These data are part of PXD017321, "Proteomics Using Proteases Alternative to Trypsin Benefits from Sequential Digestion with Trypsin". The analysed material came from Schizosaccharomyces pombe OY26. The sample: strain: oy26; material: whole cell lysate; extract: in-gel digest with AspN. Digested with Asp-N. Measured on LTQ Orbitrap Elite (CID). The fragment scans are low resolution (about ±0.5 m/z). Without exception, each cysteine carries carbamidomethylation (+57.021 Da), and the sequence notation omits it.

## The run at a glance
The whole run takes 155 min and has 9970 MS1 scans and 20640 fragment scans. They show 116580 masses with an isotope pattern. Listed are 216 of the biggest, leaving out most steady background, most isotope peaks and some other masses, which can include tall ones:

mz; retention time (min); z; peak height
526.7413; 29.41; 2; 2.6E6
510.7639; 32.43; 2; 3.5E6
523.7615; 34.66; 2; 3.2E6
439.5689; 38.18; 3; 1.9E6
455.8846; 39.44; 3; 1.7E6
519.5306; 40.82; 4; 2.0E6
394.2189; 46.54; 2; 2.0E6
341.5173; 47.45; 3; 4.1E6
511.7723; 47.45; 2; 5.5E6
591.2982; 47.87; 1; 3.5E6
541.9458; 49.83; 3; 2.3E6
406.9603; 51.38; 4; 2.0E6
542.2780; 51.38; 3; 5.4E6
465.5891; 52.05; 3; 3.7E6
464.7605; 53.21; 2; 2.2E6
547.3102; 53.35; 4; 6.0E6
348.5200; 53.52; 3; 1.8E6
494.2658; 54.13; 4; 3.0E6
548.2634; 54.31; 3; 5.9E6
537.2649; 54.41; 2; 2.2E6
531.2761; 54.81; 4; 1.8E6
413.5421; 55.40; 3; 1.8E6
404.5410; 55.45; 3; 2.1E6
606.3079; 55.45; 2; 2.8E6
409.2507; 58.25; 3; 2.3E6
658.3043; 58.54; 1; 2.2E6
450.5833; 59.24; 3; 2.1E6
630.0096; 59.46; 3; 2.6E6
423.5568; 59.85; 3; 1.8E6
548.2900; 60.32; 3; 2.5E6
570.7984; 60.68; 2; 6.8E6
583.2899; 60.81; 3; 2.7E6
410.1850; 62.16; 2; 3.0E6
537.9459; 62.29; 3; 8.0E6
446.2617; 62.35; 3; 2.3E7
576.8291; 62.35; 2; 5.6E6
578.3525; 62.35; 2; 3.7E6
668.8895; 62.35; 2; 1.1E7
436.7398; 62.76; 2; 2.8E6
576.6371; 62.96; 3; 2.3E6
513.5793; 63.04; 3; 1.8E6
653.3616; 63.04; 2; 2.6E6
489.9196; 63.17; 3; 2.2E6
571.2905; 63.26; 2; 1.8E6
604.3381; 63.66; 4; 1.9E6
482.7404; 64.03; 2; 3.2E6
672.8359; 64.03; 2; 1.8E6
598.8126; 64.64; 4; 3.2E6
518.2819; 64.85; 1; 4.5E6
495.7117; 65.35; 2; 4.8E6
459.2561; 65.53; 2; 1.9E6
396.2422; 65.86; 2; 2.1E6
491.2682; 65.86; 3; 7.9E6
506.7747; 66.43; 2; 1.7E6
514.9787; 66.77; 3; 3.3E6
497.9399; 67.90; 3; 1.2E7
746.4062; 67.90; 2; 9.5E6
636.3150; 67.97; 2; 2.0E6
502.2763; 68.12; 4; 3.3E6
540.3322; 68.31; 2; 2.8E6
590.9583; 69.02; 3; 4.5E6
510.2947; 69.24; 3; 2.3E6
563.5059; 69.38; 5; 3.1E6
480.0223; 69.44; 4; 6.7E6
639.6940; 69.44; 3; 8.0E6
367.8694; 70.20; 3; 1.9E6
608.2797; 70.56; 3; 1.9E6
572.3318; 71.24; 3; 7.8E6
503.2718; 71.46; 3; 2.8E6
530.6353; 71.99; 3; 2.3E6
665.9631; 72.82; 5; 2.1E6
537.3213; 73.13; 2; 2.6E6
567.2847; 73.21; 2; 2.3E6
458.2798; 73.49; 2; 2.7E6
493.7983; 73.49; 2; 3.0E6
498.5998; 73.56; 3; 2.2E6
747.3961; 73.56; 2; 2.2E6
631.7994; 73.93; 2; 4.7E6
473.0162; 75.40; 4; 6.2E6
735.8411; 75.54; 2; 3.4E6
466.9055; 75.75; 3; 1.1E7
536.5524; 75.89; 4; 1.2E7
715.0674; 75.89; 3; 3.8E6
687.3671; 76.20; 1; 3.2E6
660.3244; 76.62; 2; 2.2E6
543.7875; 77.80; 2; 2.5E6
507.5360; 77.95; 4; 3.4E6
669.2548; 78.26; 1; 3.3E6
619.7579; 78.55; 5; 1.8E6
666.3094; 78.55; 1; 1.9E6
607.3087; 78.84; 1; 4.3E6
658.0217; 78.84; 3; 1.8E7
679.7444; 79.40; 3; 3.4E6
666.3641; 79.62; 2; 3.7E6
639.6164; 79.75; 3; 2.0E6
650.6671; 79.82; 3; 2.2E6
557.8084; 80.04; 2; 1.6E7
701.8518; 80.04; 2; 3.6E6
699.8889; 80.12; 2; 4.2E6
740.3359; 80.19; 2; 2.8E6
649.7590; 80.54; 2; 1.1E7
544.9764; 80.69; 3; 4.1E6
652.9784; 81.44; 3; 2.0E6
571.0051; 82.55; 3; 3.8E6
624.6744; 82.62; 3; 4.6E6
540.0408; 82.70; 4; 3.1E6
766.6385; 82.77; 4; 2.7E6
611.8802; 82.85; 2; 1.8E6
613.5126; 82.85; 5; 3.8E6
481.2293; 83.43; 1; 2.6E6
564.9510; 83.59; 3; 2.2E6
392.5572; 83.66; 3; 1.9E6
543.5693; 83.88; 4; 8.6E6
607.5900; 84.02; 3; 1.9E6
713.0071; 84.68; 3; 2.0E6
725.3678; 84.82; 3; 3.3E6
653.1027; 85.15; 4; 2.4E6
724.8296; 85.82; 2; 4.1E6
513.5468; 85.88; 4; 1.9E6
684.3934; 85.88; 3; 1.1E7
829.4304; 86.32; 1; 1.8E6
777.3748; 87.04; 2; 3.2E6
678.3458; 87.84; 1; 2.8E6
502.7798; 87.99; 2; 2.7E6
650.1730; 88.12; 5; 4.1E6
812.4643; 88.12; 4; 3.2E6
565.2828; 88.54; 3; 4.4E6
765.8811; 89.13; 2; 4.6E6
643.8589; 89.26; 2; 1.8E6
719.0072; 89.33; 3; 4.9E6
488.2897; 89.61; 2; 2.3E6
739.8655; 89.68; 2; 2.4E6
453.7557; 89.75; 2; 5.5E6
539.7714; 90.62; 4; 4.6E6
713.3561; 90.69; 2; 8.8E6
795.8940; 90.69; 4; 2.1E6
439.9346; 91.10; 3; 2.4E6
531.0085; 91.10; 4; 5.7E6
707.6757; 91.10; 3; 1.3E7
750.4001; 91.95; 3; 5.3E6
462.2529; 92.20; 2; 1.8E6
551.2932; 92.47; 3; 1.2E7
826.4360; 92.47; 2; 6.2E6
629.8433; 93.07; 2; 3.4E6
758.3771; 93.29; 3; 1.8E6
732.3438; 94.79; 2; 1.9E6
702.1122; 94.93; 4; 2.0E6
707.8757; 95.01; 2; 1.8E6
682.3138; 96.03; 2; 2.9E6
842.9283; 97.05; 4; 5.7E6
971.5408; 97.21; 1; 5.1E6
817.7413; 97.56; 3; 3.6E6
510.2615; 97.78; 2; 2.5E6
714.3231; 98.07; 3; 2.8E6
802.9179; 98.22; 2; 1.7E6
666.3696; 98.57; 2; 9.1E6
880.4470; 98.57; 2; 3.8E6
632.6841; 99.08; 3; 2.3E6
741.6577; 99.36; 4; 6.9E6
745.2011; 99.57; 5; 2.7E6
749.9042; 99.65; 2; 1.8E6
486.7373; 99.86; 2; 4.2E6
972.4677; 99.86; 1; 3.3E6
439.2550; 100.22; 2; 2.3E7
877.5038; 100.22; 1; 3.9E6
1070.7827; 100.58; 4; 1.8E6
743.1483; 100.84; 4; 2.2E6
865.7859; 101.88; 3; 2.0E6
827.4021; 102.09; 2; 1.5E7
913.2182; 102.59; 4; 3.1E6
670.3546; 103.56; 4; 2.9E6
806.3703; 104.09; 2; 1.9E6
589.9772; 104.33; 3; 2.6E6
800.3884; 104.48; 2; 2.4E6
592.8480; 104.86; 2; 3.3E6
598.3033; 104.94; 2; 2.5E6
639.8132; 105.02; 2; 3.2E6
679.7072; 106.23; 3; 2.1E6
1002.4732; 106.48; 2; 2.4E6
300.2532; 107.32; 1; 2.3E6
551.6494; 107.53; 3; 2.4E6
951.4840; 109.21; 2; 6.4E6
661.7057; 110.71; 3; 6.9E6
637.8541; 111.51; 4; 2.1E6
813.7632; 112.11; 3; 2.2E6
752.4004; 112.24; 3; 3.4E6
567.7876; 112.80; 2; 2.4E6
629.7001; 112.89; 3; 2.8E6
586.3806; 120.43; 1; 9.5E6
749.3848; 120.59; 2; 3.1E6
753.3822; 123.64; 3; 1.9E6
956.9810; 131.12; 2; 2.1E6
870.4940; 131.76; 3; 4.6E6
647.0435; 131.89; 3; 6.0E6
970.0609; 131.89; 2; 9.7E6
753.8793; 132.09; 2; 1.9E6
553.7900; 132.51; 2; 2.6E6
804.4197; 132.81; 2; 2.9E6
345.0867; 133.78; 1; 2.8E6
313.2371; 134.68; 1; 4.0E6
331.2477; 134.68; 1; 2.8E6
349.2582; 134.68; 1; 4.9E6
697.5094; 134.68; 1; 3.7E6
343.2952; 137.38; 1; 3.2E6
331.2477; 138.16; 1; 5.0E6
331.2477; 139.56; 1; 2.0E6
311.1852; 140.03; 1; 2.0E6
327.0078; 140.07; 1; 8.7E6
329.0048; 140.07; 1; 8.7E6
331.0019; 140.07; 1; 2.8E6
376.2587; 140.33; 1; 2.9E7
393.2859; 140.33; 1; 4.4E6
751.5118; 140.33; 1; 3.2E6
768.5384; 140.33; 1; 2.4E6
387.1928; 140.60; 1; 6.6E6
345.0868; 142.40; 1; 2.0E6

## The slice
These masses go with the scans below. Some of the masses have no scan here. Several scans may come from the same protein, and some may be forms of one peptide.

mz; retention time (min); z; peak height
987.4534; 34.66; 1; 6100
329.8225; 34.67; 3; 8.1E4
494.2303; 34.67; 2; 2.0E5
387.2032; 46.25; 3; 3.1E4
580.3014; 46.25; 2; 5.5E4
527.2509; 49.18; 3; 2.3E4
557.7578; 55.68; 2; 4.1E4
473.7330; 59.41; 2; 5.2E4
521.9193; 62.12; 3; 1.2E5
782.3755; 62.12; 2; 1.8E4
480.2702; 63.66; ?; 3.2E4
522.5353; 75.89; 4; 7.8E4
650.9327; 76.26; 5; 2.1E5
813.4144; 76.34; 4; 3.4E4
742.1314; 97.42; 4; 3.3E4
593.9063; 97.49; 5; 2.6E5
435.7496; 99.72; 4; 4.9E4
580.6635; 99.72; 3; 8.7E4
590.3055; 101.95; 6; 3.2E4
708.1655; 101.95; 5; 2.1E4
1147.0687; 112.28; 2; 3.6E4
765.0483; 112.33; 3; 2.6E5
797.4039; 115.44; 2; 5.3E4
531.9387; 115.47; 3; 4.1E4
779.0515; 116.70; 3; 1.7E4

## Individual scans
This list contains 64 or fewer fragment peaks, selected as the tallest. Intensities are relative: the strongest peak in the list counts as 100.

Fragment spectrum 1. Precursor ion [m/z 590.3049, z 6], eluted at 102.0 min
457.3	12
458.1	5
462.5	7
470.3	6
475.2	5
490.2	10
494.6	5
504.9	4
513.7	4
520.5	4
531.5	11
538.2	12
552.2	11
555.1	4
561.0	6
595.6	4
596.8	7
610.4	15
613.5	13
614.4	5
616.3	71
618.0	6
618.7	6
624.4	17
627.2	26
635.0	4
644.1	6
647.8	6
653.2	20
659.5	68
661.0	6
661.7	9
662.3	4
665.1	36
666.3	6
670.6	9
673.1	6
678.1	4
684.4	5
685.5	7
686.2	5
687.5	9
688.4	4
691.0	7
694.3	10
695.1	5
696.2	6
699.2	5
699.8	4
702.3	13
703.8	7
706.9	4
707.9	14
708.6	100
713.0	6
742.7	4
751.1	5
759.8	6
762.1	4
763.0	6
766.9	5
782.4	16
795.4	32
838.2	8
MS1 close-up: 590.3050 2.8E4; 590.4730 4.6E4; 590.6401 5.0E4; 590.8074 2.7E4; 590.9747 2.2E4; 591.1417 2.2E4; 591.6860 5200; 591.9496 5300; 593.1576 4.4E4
Candidate sequences: {"DTSTRTHNLEPYFESFINNLRRRVDQLKS": "very likely"}
Marked peaks: 616.3 y15 3+; 659.5 y16 3+; 457.3 b8 2+ or y4-H2O; 475.2 y4; 662.3 b6

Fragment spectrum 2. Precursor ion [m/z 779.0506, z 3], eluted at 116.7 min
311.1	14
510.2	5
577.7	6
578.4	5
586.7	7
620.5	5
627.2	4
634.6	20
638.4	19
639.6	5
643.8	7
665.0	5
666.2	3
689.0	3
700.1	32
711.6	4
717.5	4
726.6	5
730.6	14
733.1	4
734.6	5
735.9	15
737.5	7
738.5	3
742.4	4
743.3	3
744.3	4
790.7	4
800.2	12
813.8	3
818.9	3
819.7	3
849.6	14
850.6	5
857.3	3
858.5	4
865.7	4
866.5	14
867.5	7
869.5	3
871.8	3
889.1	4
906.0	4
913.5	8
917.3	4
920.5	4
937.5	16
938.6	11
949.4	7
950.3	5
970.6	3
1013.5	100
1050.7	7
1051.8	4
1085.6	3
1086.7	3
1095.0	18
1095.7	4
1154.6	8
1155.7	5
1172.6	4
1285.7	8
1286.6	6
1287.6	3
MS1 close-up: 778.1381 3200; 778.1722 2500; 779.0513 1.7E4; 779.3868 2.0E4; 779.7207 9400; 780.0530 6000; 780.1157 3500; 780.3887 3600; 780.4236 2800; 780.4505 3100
Candidate sequences: {"[Acetyl]-DNNRSLDLDSIIAEVKAQYE": "likely"}
Marked peaks: 1013.5 b18 2+; 700.1 b12 2+; 634.6 b11-H2O 2+; 638.4 y5; 1095.0 b19 2+; 937.5 y8; 849.6 b15 2+; 866.5 y7; 311.1 y2; 800.2 b14 2+; 938.6 y8 isotope; 1285.7 b11; 1154.6 b10-H2O; 913.5 b16 2+; 867.5 y7 isotope; 737.5 y6; 1050.7 y9; 1286.6 b11 isotope; 620.5 y5-H2O; 1155.7 b10-H2O isotope; 510.2 y4; 1051.8 y9 isotope; 1172.6 b10; 742.4 b6; 920.5 y8-NH3; 970.6 b8; 738.5 y6 isotope; 857.3 b7

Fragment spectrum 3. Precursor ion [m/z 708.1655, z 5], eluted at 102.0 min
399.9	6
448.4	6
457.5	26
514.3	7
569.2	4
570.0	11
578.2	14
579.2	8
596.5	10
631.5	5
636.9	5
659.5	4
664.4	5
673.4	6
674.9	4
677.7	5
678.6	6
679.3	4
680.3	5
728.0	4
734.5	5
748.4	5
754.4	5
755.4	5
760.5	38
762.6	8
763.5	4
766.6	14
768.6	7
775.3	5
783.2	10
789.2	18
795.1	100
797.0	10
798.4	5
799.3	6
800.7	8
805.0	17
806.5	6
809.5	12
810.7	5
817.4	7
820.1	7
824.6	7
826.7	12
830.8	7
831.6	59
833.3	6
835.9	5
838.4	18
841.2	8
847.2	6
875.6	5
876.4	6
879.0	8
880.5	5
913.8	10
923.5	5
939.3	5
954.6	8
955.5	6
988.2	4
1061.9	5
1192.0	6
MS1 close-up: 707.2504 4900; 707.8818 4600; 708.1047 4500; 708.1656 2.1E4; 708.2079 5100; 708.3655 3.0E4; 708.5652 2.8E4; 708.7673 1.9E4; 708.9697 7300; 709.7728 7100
Candidate sequences: {"DTSTRTHNLEPYFESFINNLRRRVDQLKS": "very likely"}
Marked peaks: 795.1 y19 3+; 457.5 b8 2+; 578.2 b10 2+; 913.8 y22 3+; 954.6 b16-H2O 2+; 799.3 b7; 923.5 y15 2+; 988.2 y16 2+

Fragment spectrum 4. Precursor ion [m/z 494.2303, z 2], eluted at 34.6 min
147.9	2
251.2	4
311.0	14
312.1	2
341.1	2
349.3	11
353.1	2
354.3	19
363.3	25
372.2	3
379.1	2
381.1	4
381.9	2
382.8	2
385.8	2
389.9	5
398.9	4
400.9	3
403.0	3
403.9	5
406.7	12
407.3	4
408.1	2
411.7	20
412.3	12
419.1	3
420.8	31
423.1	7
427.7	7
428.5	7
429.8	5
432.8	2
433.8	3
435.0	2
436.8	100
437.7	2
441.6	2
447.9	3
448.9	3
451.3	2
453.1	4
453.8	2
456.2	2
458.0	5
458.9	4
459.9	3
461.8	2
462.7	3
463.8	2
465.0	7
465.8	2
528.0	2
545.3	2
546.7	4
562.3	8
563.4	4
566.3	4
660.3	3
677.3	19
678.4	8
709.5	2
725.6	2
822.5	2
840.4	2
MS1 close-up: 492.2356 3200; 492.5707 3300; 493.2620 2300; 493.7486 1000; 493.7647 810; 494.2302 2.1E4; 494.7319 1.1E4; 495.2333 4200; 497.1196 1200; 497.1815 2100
Candidate sequences: {"DYRNKYE": "near certain"}
Marked peaks: 436.8 y6 2+; 420.8 b6 2+; 411.7 b6-H2O 2+; 677.3 b5; 311.0 y2; 678.4 b5 isotope; 407.3 a3; 251.2 a2; 660.3 b5-NH3; 822.5 b6-H2O; 840.4 b6

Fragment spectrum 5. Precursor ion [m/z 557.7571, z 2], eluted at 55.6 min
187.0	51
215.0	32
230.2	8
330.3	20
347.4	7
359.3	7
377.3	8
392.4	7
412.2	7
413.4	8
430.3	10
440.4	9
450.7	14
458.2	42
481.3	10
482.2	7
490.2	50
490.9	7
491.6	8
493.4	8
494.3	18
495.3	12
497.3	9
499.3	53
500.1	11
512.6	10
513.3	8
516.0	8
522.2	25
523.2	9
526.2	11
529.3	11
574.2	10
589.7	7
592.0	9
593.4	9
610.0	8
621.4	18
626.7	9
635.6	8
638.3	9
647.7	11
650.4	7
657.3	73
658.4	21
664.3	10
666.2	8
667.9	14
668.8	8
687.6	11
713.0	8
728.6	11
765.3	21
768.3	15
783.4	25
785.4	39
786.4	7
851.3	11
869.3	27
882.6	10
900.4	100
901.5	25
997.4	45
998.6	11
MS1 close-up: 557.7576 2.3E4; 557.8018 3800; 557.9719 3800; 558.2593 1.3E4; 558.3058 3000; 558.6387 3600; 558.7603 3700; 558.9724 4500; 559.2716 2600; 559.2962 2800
Candidate sequences: {"DVDGAYM[Oxidation]TKV": "near certain"}
Marked peaks: 900.4 y8; 657.3 y5; 499.3 b9 2+; 187.0 a2; 997.4 b9; 458.2 b5; 785.4 y7; 215.0 b2; 869.3 b8; 901.5 y8 isotope; 658.4 y5 isotope; 330.3 b3 or y3-NH3; 494.3 y4; 621.4 b6; 768.3 b7; 450.7 y8 2+; 998.6 b9 isotope; 851.3 b8-H2O; 347.4 y3; 786.4 y7 isotope; 359.3 a4

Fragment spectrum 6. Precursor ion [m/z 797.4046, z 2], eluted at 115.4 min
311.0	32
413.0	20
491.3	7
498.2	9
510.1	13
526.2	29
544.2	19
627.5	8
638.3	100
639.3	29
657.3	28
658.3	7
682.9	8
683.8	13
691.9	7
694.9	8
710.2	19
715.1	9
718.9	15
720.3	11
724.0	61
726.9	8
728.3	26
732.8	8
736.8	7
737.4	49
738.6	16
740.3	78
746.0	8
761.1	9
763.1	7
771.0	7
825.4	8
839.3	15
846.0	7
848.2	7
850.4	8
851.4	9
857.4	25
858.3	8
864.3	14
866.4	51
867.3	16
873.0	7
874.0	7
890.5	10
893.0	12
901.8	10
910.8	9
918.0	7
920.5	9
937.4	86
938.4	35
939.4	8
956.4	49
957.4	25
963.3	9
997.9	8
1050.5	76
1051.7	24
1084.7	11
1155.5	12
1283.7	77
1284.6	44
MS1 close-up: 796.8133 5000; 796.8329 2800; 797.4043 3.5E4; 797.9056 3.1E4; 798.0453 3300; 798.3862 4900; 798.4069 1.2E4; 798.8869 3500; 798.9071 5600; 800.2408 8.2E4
Candidate sequences: {"DLDSIIAEVKAQYE": "near certain"}
Marked peaks: 638.3 y5; 937.4 y8; 740.3 y13 2+; 1283.7 b12; 1050.5 y9; 724.0 b13 2+; 866.4 y7; 956.4 b9; 737.4 y6; 1284.6 b12 isotope; 938.4 y8 isotope; 311.0 y2; 526.2 b5-H2O; 657.3 b6; 728.3 b7; 957.4 b9 isotope; 857.4 b8; 1051.7 y9 isotope; 413.0 b4-H2O; 544.2 b5; 738.6 y6 isotope; 867.3 y7 isotope; 683.8 y12 2+; 510.1 y4; 1155.5 b11; 1084.7 b10; 720.3 y6-NH3; 858.3 b8 isotope; 658.3 b6 isotope

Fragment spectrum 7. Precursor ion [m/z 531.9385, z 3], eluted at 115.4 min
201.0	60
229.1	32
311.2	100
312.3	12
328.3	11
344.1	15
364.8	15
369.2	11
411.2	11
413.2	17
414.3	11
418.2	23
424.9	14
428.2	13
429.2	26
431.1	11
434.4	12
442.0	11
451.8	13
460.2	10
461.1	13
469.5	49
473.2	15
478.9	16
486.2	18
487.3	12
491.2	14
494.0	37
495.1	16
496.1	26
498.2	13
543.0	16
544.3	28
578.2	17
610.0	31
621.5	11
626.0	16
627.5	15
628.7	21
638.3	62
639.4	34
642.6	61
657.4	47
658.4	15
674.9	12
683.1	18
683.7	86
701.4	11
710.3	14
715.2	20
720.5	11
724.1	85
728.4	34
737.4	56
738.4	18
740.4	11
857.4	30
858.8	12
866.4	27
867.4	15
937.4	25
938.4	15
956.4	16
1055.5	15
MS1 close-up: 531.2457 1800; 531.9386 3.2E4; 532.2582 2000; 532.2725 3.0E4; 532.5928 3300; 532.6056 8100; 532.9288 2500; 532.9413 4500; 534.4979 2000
The same neutral mass as scan 6, in a different charge state and at about the same time. Shared peaks include that scan's b8, b13 2+, y2, y5, y6, y7, y8 and y12 2+.
Candidate sequences: {"DLDSIIAEVKAQYE": "near certain"}
Marked peaks: 311.2 y2; 683.7 y12 2+; 724.1 b13 2+; 638.3 y5; 642.6 b12 2+; 201.0 a2; 737.4 y6; 469.5 y8 2+; 657.4 b6; 728.4 b7; 639.4 y5 isotope; 229.1 b2; 857.4 b8; 544.3 b5; 866.4 y7; 429.2 b8 2+; 937.4 y8; 738.4 y6 isotope; 413.2 b4-H2O; 578.2 b11 2+; 478.9 b9 2+; 626.0 y11 2+; 543.0 b10 2+; 364.8 b7 2+; 658.4 b6 isotope; 867.4 y7 isotope; 344.1 b3; 938.4 y8 isotope; 710.3 b7-H2O; 431.1 b4; 369.2 y6 2+

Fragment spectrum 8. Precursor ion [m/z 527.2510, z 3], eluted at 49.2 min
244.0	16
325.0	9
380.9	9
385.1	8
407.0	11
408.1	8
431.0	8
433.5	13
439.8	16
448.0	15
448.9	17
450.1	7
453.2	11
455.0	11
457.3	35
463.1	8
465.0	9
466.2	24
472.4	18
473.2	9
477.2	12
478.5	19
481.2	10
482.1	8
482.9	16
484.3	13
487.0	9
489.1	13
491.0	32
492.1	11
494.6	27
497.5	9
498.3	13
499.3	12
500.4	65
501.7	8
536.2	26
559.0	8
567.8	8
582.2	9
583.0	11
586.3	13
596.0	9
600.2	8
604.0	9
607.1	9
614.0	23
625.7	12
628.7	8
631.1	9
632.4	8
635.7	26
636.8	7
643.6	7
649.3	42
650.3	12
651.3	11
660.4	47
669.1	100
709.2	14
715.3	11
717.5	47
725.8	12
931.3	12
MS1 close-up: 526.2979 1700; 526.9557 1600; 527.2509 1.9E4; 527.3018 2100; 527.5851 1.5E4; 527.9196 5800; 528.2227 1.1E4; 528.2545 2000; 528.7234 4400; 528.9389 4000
Candidate sequences: {"DQSRLDSELKNM[Oxidation]Q": "near certain"}
Marked peaks: 669.1 y11 2+; 717.5 b12 2+; 649.3 y5; 457.3 b8-H2O 2+; 491.0 y8 2+; 536.2 y4; 466.2 b8 2+; 244.0 b2; 433.5 y7 2+; 650.3 y5 isotope; 931.3 b8; 715.3 b6; 582.2 b5-H2O; 600.2 b5; 643.6 b11 2+

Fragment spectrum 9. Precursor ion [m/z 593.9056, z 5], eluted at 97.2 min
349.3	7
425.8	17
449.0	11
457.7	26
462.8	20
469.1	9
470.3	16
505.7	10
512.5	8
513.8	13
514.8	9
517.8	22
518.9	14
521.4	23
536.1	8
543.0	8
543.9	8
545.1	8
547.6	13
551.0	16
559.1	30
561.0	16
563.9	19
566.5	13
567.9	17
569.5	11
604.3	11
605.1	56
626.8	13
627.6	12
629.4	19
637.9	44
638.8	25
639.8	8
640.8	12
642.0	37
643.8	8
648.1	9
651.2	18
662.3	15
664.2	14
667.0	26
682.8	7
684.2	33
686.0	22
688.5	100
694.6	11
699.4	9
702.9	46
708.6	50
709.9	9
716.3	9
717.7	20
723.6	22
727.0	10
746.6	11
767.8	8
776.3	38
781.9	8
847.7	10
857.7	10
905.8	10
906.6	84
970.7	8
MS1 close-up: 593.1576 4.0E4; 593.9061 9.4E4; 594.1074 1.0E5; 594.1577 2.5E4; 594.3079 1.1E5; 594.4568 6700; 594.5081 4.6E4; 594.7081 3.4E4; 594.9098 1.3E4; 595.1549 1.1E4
Candidate sequences: {"DTSTRTHNLEPYFESFINNLRRRV": "very likely"}
Marked peaks: 708.6 b12 2+; 637.9 y10 2+; 776.3 y12 2+; 662.3 b6; 513.8 b9 2+; 626.8 b11 2+; 857.7 y13 2+; 699.4 y5; 781.9 b13 2+; 970.7 y15 2+

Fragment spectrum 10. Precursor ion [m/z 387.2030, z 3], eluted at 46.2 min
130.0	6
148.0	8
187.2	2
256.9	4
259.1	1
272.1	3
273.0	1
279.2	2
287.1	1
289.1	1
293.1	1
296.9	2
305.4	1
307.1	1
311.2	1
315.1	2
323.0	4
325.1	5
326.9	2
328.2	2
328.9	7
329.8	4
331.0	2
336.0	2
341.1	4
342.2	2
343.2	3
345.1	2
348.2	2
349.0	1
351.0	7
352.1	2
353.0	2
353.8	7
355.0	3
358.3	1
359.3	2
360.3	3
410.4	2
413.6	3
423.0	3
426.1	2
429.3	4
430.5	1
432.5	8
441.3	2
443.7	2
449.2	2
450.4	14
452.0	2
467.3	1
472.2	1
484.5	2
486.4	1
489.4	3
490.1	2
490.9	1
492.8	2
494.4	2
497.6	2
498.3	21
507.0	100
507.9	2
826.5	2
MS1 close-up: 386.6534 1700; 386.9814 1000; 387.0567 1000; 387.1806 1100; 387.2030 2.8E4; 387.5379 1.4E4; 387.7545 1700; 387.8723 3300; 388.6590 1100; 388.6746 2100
Candidate sequences: {"DAKNKLNDLE": "near certain"}
Marked peaks: 507.0 b9 2+; 450.4 b8 2+; 148.0 y1; 130.0 y1-H2O; 429.3 b4; 279.2 b5 2+; 430.5 b4 isotope

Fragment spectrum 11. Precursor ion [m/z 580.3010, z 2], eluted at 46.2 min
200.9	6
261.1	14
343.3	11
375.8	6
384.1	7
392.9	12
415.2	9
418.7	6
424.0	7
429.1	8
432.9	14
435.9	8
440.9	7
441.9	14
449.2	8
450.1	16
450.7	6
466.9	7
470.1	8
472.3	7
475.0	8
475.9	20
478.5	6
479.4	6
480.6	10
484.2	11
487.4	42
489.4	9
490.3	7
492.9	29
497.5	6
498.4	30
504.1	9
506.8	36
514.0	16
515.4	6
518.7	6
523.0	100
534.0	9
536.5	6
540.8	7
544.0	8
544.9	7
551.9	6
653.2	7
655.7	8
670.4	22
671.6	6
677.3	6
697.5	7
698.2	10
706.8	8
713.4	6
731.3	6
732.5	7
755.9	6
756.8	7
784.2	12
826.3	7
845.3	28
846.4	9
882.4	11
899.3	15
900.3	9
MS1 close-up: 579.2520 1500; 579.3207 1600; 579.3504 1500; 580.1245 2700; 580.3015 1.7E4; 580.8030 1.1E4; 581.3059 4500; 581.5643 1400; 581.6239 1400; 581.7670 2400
Candidate sequences: {"DAKNKLNDLE": "near certain"}
Marked peaks: 523.0 y9 2+; 487.4 y8 2+; 506.8 b9 2+; 845.3 y7; 670.4 b6; 899.3 b8; 261.1 y2; 784.2 b7; 882.4 b8-NH3; 900.3 b8 isotope; 846.4 y7 isotope; 429.1 b4; 653.2 b6-NH3; 731.3 y6

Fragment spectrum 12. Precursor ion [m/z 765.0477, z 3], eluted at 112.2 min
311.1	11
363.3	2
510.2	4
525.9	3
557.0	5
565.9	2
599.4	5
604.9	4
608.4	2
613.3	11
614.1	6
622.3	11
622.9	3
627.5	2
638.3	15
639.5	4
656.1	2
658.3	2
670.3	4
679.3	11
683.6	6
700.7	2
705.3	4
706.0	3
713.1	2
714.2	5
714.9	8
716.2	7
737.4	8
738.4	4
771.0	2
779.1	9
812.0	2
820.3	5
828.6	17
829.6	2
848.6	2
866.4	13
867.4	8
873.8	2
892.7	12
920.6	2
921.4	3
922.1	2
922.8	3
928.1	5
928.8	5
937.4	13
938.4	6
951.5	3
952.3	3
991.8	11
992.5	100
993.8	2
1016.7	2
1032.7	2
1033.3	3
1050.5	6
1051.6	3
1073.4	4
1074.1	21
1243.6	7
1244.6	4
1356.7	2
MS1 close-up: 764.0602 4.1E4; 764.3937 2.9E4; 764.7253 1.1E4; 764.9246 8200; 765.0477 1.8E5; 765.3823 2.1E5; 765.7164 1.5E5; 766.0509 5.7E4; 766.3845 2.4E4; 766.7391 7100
Candidate sequences: {"DNSRNLDLDSIIAEVKAQYE": "toss-up", "DNNRSLDLDSIIAEVKAQYE": "toss-up"}
Another sequence also explains some of the peaks.
Marked peaks, taking the likeliest candidate: 828.6 b15 2+; 638.3 y5; 937.4 y8; 866.4 y7; 892.7 b16 2+; 679.3 b12 2+; 622.3 b11 2+; 991.8 b18 2+; 311.1 y2; 779.1 b14 2+; 737.4 y6; 867.4 y7 isotope; 1243.6 b11; 938.4 y8 isotope; 1050.5 y9; 928.1 b17 2+; 639.5 y5 isotope; 705.3 b13-H2O 2+; 738.4 y6 isotope; 510.2 y4; 1073.4 b19 2+; 1244.6 b11 isotope; 1051.6 y9 isotope; 525.9 y9 2+; 1356.7 b12

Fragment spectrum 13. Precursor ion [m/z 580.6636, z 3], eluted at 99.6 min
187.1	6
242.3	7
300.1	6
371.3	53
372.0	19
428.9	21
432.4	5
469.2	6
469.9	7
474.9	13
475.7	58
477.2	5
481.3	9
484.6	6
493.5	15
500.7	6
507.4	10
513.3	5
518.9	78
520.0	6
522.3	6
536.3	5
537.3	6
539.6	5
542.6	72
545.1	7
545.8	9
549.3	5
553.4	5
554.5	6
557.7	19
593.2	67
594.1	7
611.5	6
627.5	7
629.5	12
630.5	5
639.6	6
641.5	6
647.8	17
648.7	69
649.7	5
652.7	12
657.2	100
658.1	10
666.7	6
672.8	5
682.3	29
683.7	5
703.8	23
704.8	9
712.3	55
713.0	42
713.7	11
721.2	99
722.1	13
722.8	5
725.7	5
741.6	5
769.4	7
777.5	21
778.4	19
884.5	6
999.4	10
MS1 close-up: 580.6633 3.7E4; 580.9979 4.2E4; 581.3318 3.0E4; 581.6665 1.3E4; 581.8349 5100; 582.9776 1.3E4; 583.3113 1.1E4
Candidate sequences: {"DALQQAKEDLARLLR": "near certain"}
Marked peaks: 657.2 y11 2+; 721.2 y12 2+; 518.9 y13 3+; 542.6 y14 3+; 593.2 y10 2+; 371.3 y6 2+; 428.9 y7 2+; 777.5 y13 2+; 557.7 y9 2+ or y4; 647.8 y11-H2O 2+; 493.5 y8 2+; 999.4 b9; 481.3 y12 3+; 627.5 b6; 300.1 b3; 187.1 b2; 884.5 b8; 741.6 y6

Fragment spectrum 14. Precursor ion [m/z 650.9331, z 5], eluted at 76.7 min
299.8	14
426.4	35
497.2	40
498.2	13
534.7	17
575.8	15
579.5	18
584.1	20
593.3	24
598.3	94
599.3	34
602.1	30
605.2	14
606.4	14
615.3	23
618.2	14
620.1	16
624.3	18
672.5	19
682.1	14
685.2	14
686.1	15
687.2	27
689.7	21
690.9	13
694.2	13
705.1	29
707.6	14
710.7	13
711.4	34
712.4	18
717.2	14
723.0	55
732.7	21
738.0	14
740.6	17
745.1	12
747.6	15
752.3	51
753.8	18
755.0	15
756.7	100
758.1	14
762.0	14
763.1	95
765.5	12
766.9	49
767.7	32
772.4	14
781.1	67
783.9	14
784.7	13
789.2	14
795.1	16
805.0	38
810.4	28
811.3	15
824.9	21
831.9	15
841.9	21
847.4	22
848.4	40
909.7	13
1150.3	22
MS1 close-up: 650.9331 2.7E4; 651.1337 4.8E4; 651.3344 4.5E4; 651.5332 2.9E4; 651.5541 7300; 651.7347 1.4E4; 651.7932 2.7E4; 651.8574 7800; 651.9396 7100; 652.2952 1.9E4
Candidate sequences: {"DIAQKSKAEAESLYQSKYEELQITAGRHG": "very likely"}
Marked peaks: 598.3 y6; 497.2 y5; 805.0 b21 3+; 426.4 y4; 599.3 y6 isotope; 711.4 y7; 1150.3 b20 2+; 712.4 y7 isotope; 795.1 y14 2+; 831.9 b15 2+; 299.8 y6 2+; 498.2 y5 isotope

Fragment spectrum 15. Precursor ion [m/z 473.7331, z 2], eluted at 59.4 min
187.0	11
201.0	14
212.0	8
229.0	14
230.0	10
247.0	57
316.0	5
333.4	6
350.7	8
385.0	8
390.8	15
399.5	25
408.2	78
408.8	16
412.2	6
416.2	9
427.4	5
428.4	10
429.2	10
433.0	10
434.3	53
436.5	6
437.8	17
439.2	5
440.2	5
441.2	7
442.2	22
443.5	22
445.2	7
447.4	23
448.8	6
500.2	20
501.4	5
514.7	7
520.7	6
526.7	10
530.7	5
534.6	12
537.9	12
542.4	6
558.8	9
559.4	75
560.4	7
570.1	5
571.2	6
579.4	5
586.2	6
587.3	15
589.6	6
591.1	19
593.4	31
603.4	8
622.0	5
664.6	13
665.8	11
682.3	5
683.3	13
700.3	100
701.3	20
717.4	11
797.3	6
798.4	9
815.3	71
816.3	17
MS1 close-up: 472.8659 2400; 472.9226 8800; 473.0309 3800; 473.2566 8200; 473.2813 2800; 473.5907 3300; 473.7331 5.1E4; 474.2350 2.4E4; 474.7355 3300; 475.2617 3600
Candidate sequences: {"DNNRSLDL": "near certain"}
Marked peaks: 700.3 b6; 408.2 b7 2+; 815.3 b7; 247.0 y2; 447.4 y4; 500.2 b4; 701.3 b6 isotope; 816.3 b7 isotope; 587.3 b5; 683.3 b6-NH3; 717.4 y6; 429.2 y4-H2O; 416.2 y7 2+; 798.4 b7-NH3; 212.0 b2-H2O; 603.4 y5; 586.2 y5-NH3; 797.3 b7-H2O; 682.3 b6-H2O; 316.0 a3

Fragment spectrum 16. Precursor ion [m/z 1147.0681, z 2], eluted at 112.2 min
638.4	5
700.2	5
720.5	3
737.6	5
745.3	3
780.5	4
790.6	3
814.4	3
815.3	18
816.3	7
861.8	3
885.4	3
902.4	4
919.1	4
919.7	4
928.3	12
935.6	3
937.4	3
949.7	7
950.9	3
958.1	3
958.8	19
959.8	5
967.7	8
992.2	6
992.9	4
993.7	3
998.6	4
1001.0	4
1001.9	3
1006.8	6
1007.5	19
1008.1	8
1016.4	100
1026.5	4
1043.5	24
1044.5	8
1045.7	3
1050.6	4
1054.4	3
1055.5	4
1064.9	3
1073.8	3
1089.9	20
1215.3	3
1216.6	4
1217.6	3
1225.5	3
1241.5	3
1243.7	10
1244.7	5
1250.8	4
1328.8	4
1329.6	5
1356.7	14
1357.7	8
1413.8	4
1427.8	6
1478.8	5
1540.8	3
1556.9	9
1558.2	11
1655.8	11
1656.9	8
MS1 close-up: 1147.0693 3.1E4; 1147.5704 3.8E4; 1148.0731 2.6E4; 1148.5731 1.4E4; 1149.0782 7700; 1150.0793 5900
Candidate sequences: {"DNSRNLDLDSIIAEVKAQYE": "toss-up", "DNNRSLDLDSIIAEVKAQYE": "toss-up"}
Another sequence also explains some of the peaks.
Marked peaks, taking the likeliest candidate: 1043.5 b9; 1089.9 y19 2+; 815.3 b7; 1356.7 b12; 928.3 b8 or b17 2+; 1655.8 b15; 1243.7 b11; 1556.9 b14; 1044.5 b9 isotope; 1357.7 b12 isotope; 1656.9 b15 isotope; 816.3 b7 isotope; 1427.8 b13; 1478.8 y13; 638.4 y5; 1244.7 b11 isotope; 737.6 y6; 1050.6 y9; 1250.8 y11; 1026.5 b9-NH3; 937.4 y8; 1225.5 b11-H2O; 720.5 y6-NH3

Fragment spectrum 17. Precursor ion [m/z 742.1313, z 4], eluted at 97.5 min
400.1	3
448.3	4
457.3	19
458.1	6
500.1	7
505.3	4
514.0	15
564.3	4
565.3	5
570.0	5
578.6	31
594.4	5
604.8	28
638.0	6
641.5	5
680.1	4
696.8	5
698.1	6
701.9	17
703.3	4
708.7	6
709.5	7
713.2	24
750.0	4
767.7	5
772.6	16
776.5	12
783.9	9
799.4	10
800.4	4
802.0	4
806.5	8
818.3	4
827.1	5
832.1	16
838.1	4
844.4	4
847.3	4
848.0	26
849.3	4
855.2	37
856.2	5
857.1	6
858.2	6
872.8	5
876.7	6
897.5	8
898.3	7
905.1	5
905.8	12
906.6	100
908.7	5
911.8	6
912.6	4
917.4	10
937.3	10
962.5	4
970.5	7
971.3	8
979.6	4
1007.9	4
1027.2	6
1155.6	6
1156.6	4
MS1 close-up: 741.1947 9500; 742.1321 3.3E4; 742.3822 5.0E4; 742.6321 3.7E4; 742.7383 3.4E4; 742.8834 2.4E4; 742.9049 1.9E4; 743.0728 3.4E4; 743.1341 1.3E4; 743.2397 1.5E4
Compared with scan 3, this peptide measures about 571.30 Da lighter. Recurring here: that scan's b7, b8 2+ and b10 2+. Moved by the same mass, divided by the ion's charge: that scan's y19 3+ to 604.8 (y14 3+ here).
Candidate sequences: {"DTSTRTHNLEPYFESFINNLRRRV": "near certain"}
Marked peaks: 578.6 b10 2+; 604.8 y14 3+; 457.3 b8 2+; 514.0 b9 2+; 905.8 y14 2+; 799.4 b7; 917.4 y22 3+; 970.5 y15 2+; 1155.6 b10; 1027.2 y16 2+; 800.4 b7 isotope; 1156.6 b10 isotope

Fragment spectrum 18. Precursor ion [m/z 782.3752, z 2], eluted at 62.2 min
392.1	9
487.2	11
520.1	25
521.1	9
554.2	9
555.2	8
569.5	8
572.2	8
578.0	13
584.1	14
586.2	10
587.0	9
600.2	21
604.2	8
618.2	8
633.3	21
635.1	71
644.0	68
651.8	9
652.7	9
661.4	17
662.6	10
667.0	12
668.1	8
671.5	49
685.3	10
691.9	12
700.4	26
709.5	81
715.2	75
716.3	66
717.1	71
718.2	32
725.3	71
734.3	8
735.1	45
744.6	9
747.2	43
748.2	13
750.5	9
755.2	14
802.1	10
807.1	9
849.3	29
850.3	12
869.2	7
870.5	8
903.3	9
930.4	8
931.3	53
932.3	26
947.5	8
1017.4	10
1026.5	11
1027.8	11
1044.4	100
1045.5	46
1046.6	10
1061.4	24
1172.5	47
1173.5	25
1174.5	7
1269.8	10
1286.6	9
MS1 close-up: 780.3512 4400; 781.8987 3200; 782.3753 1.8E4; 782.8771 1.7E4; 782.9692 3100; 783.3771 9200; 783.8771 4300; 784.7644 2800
Compared with scan 8, this peptide measures about 16.00 Da lighter. Shared peaks include that scan's b5, b6, b8 and b11 2+. Shifted by that mass, divided by the ion's charge: that scan's b12 2+ to 709.5, y4 to 520.1, y5 to 633.3.
Candidate sequences: {"DQSRLDSELKNMQ": "near certain"}
Marked peaks: 1044.4 b9; 709.5 b12 2+; 715.2 b6; 725.3 y12 2+; 644.0 b11 2+; 931.3 b8; 1172.5 b10; 1045.5 b9 isotope; 849.3 y7; 932.3 b8 isotope; 1173.5 b10 isotope; 520.1 y4; 600.2 b5; 633.3 y5; 850.3 y7 isotope; 487.2 b4; 802.1 b7; 521.1 y4 isotope; 392.1 y3; 1286.6 b11; 903.3 a8; 572.2 a5

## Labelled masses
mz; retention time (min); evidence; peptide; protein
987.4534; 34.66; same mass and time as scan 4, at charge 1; DYRNKYE; KRT1 of Homo sapiens (or a close relative), a contaminant
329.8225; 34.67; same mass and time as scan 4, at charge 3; DYRNKYE; KRT1 of Homo sapiens (or a close relative), a contaminant
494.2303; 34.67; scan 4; DYRNKYE; KRT1 of Homo sapiens (or a close relative), a contaminant
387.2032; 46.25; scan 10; DAKNKLNDLE; KRT1 of Homo sapiens (or a close relative), a contaminant
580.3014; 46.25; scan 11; DAKNKLNDLE; KRT1 of Homo sapiens (or a close relative), a contaminant
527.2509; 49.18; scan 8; DQSRLDSELKNM[Oxidation]Q; KRT1 of Homo sapiens (or a close relative), a contaminant
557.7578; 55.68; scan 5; DVDGAYM[Oxidation]TKV; KRT1 of Homo sapiens (or a close relative), a contaminant
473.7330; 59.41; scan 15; DNNRSLDL; KRT1 of Homo sapiens (or a close relative), a contaminant
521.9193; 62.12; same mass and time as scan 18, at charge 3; DQSRLDSELKNMQ; KRT1 of Homo sapiens (or a close relative), a contaminant
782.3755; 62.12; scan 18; DQSRLDSELKNMQ; KRT1 of Homo sapiens (or a close relative), a contaminant
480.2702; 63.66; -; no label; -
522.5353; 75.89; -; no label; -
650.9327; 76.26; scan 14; DIAQKSKAEAESLYQSKYEELQITAGRHG; KRT1 of Homo sapiens (or a close relative), a contaminant
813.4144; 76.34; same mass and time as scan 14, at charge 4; DIAQKSKAEAESLYQSKYEELQITAGRHG; KRT1 of Homo sapiens (or a close relative), a contaminant
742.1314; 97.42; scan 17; DTSTRTHNLEPYFESFINNLRRRV; KRT1 of Homo sapiens (or a close relative), a contaminant
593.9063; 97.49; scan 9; DTSTRTHNLEPYFESFINNLRRRV; KRT1 of Homo sapiens (or a close relative), a contaminant
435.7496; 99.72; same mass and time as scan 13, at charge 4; DALQQAKEDLARLLR; KRT1 of Homo sapiens (or a close relative), a contaminant
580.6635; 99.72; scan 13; DALQQAKEDLARLLR; KRT1 of Homo sapiens (or a close relative), a contaminant
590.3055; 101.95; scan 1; DTSTRTHNLEPYFESFINNLRRRVDQLKS; KRT1 of Homo sapiens (or a close relative), a contaminant
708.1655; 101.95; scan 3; DTSTRTHNLEPYFESFINNLRRRVDQLKS; KRT1 of Homo sapiens (or a close relative), a contaminant
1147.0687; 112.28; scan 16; DNSRNLDLDSIIAEVKAQYE (only a guess); -
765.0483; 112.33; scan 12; DNSRNLDLDSIIAEVKAQYE (only a guess); -
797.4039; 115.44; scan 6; DLDSIIAEVKAQYE; KRT1 of Homo sapiens (or a close relative), a contaminant
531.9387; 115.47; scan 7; DLDSIIAEVKAQYE; KRT1 of Homo sapiens (or a close relative), a contaminant
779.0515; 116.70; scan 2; [Acetyl]-DNNRSLDLDSIIAEVKAQYE (uncertain); KRT1 of Homo sapiens (or a close relative), a contaminant, if the peptide is right

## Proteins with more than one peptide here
- Scans 1, 3, 4, 5, 6, 7, 8, 9, 10, 11, 13, 14, 15, 17 and 18: 10 peptides of Keratin, type II cytoskeletal 1 (KRT1, P04264, Homo sapiens), a common contaminant. These scans cover residues 219-260, 265-271, 290-299, 340-388 and 439-463 of its 644 residues. Scan 2 may belong here too.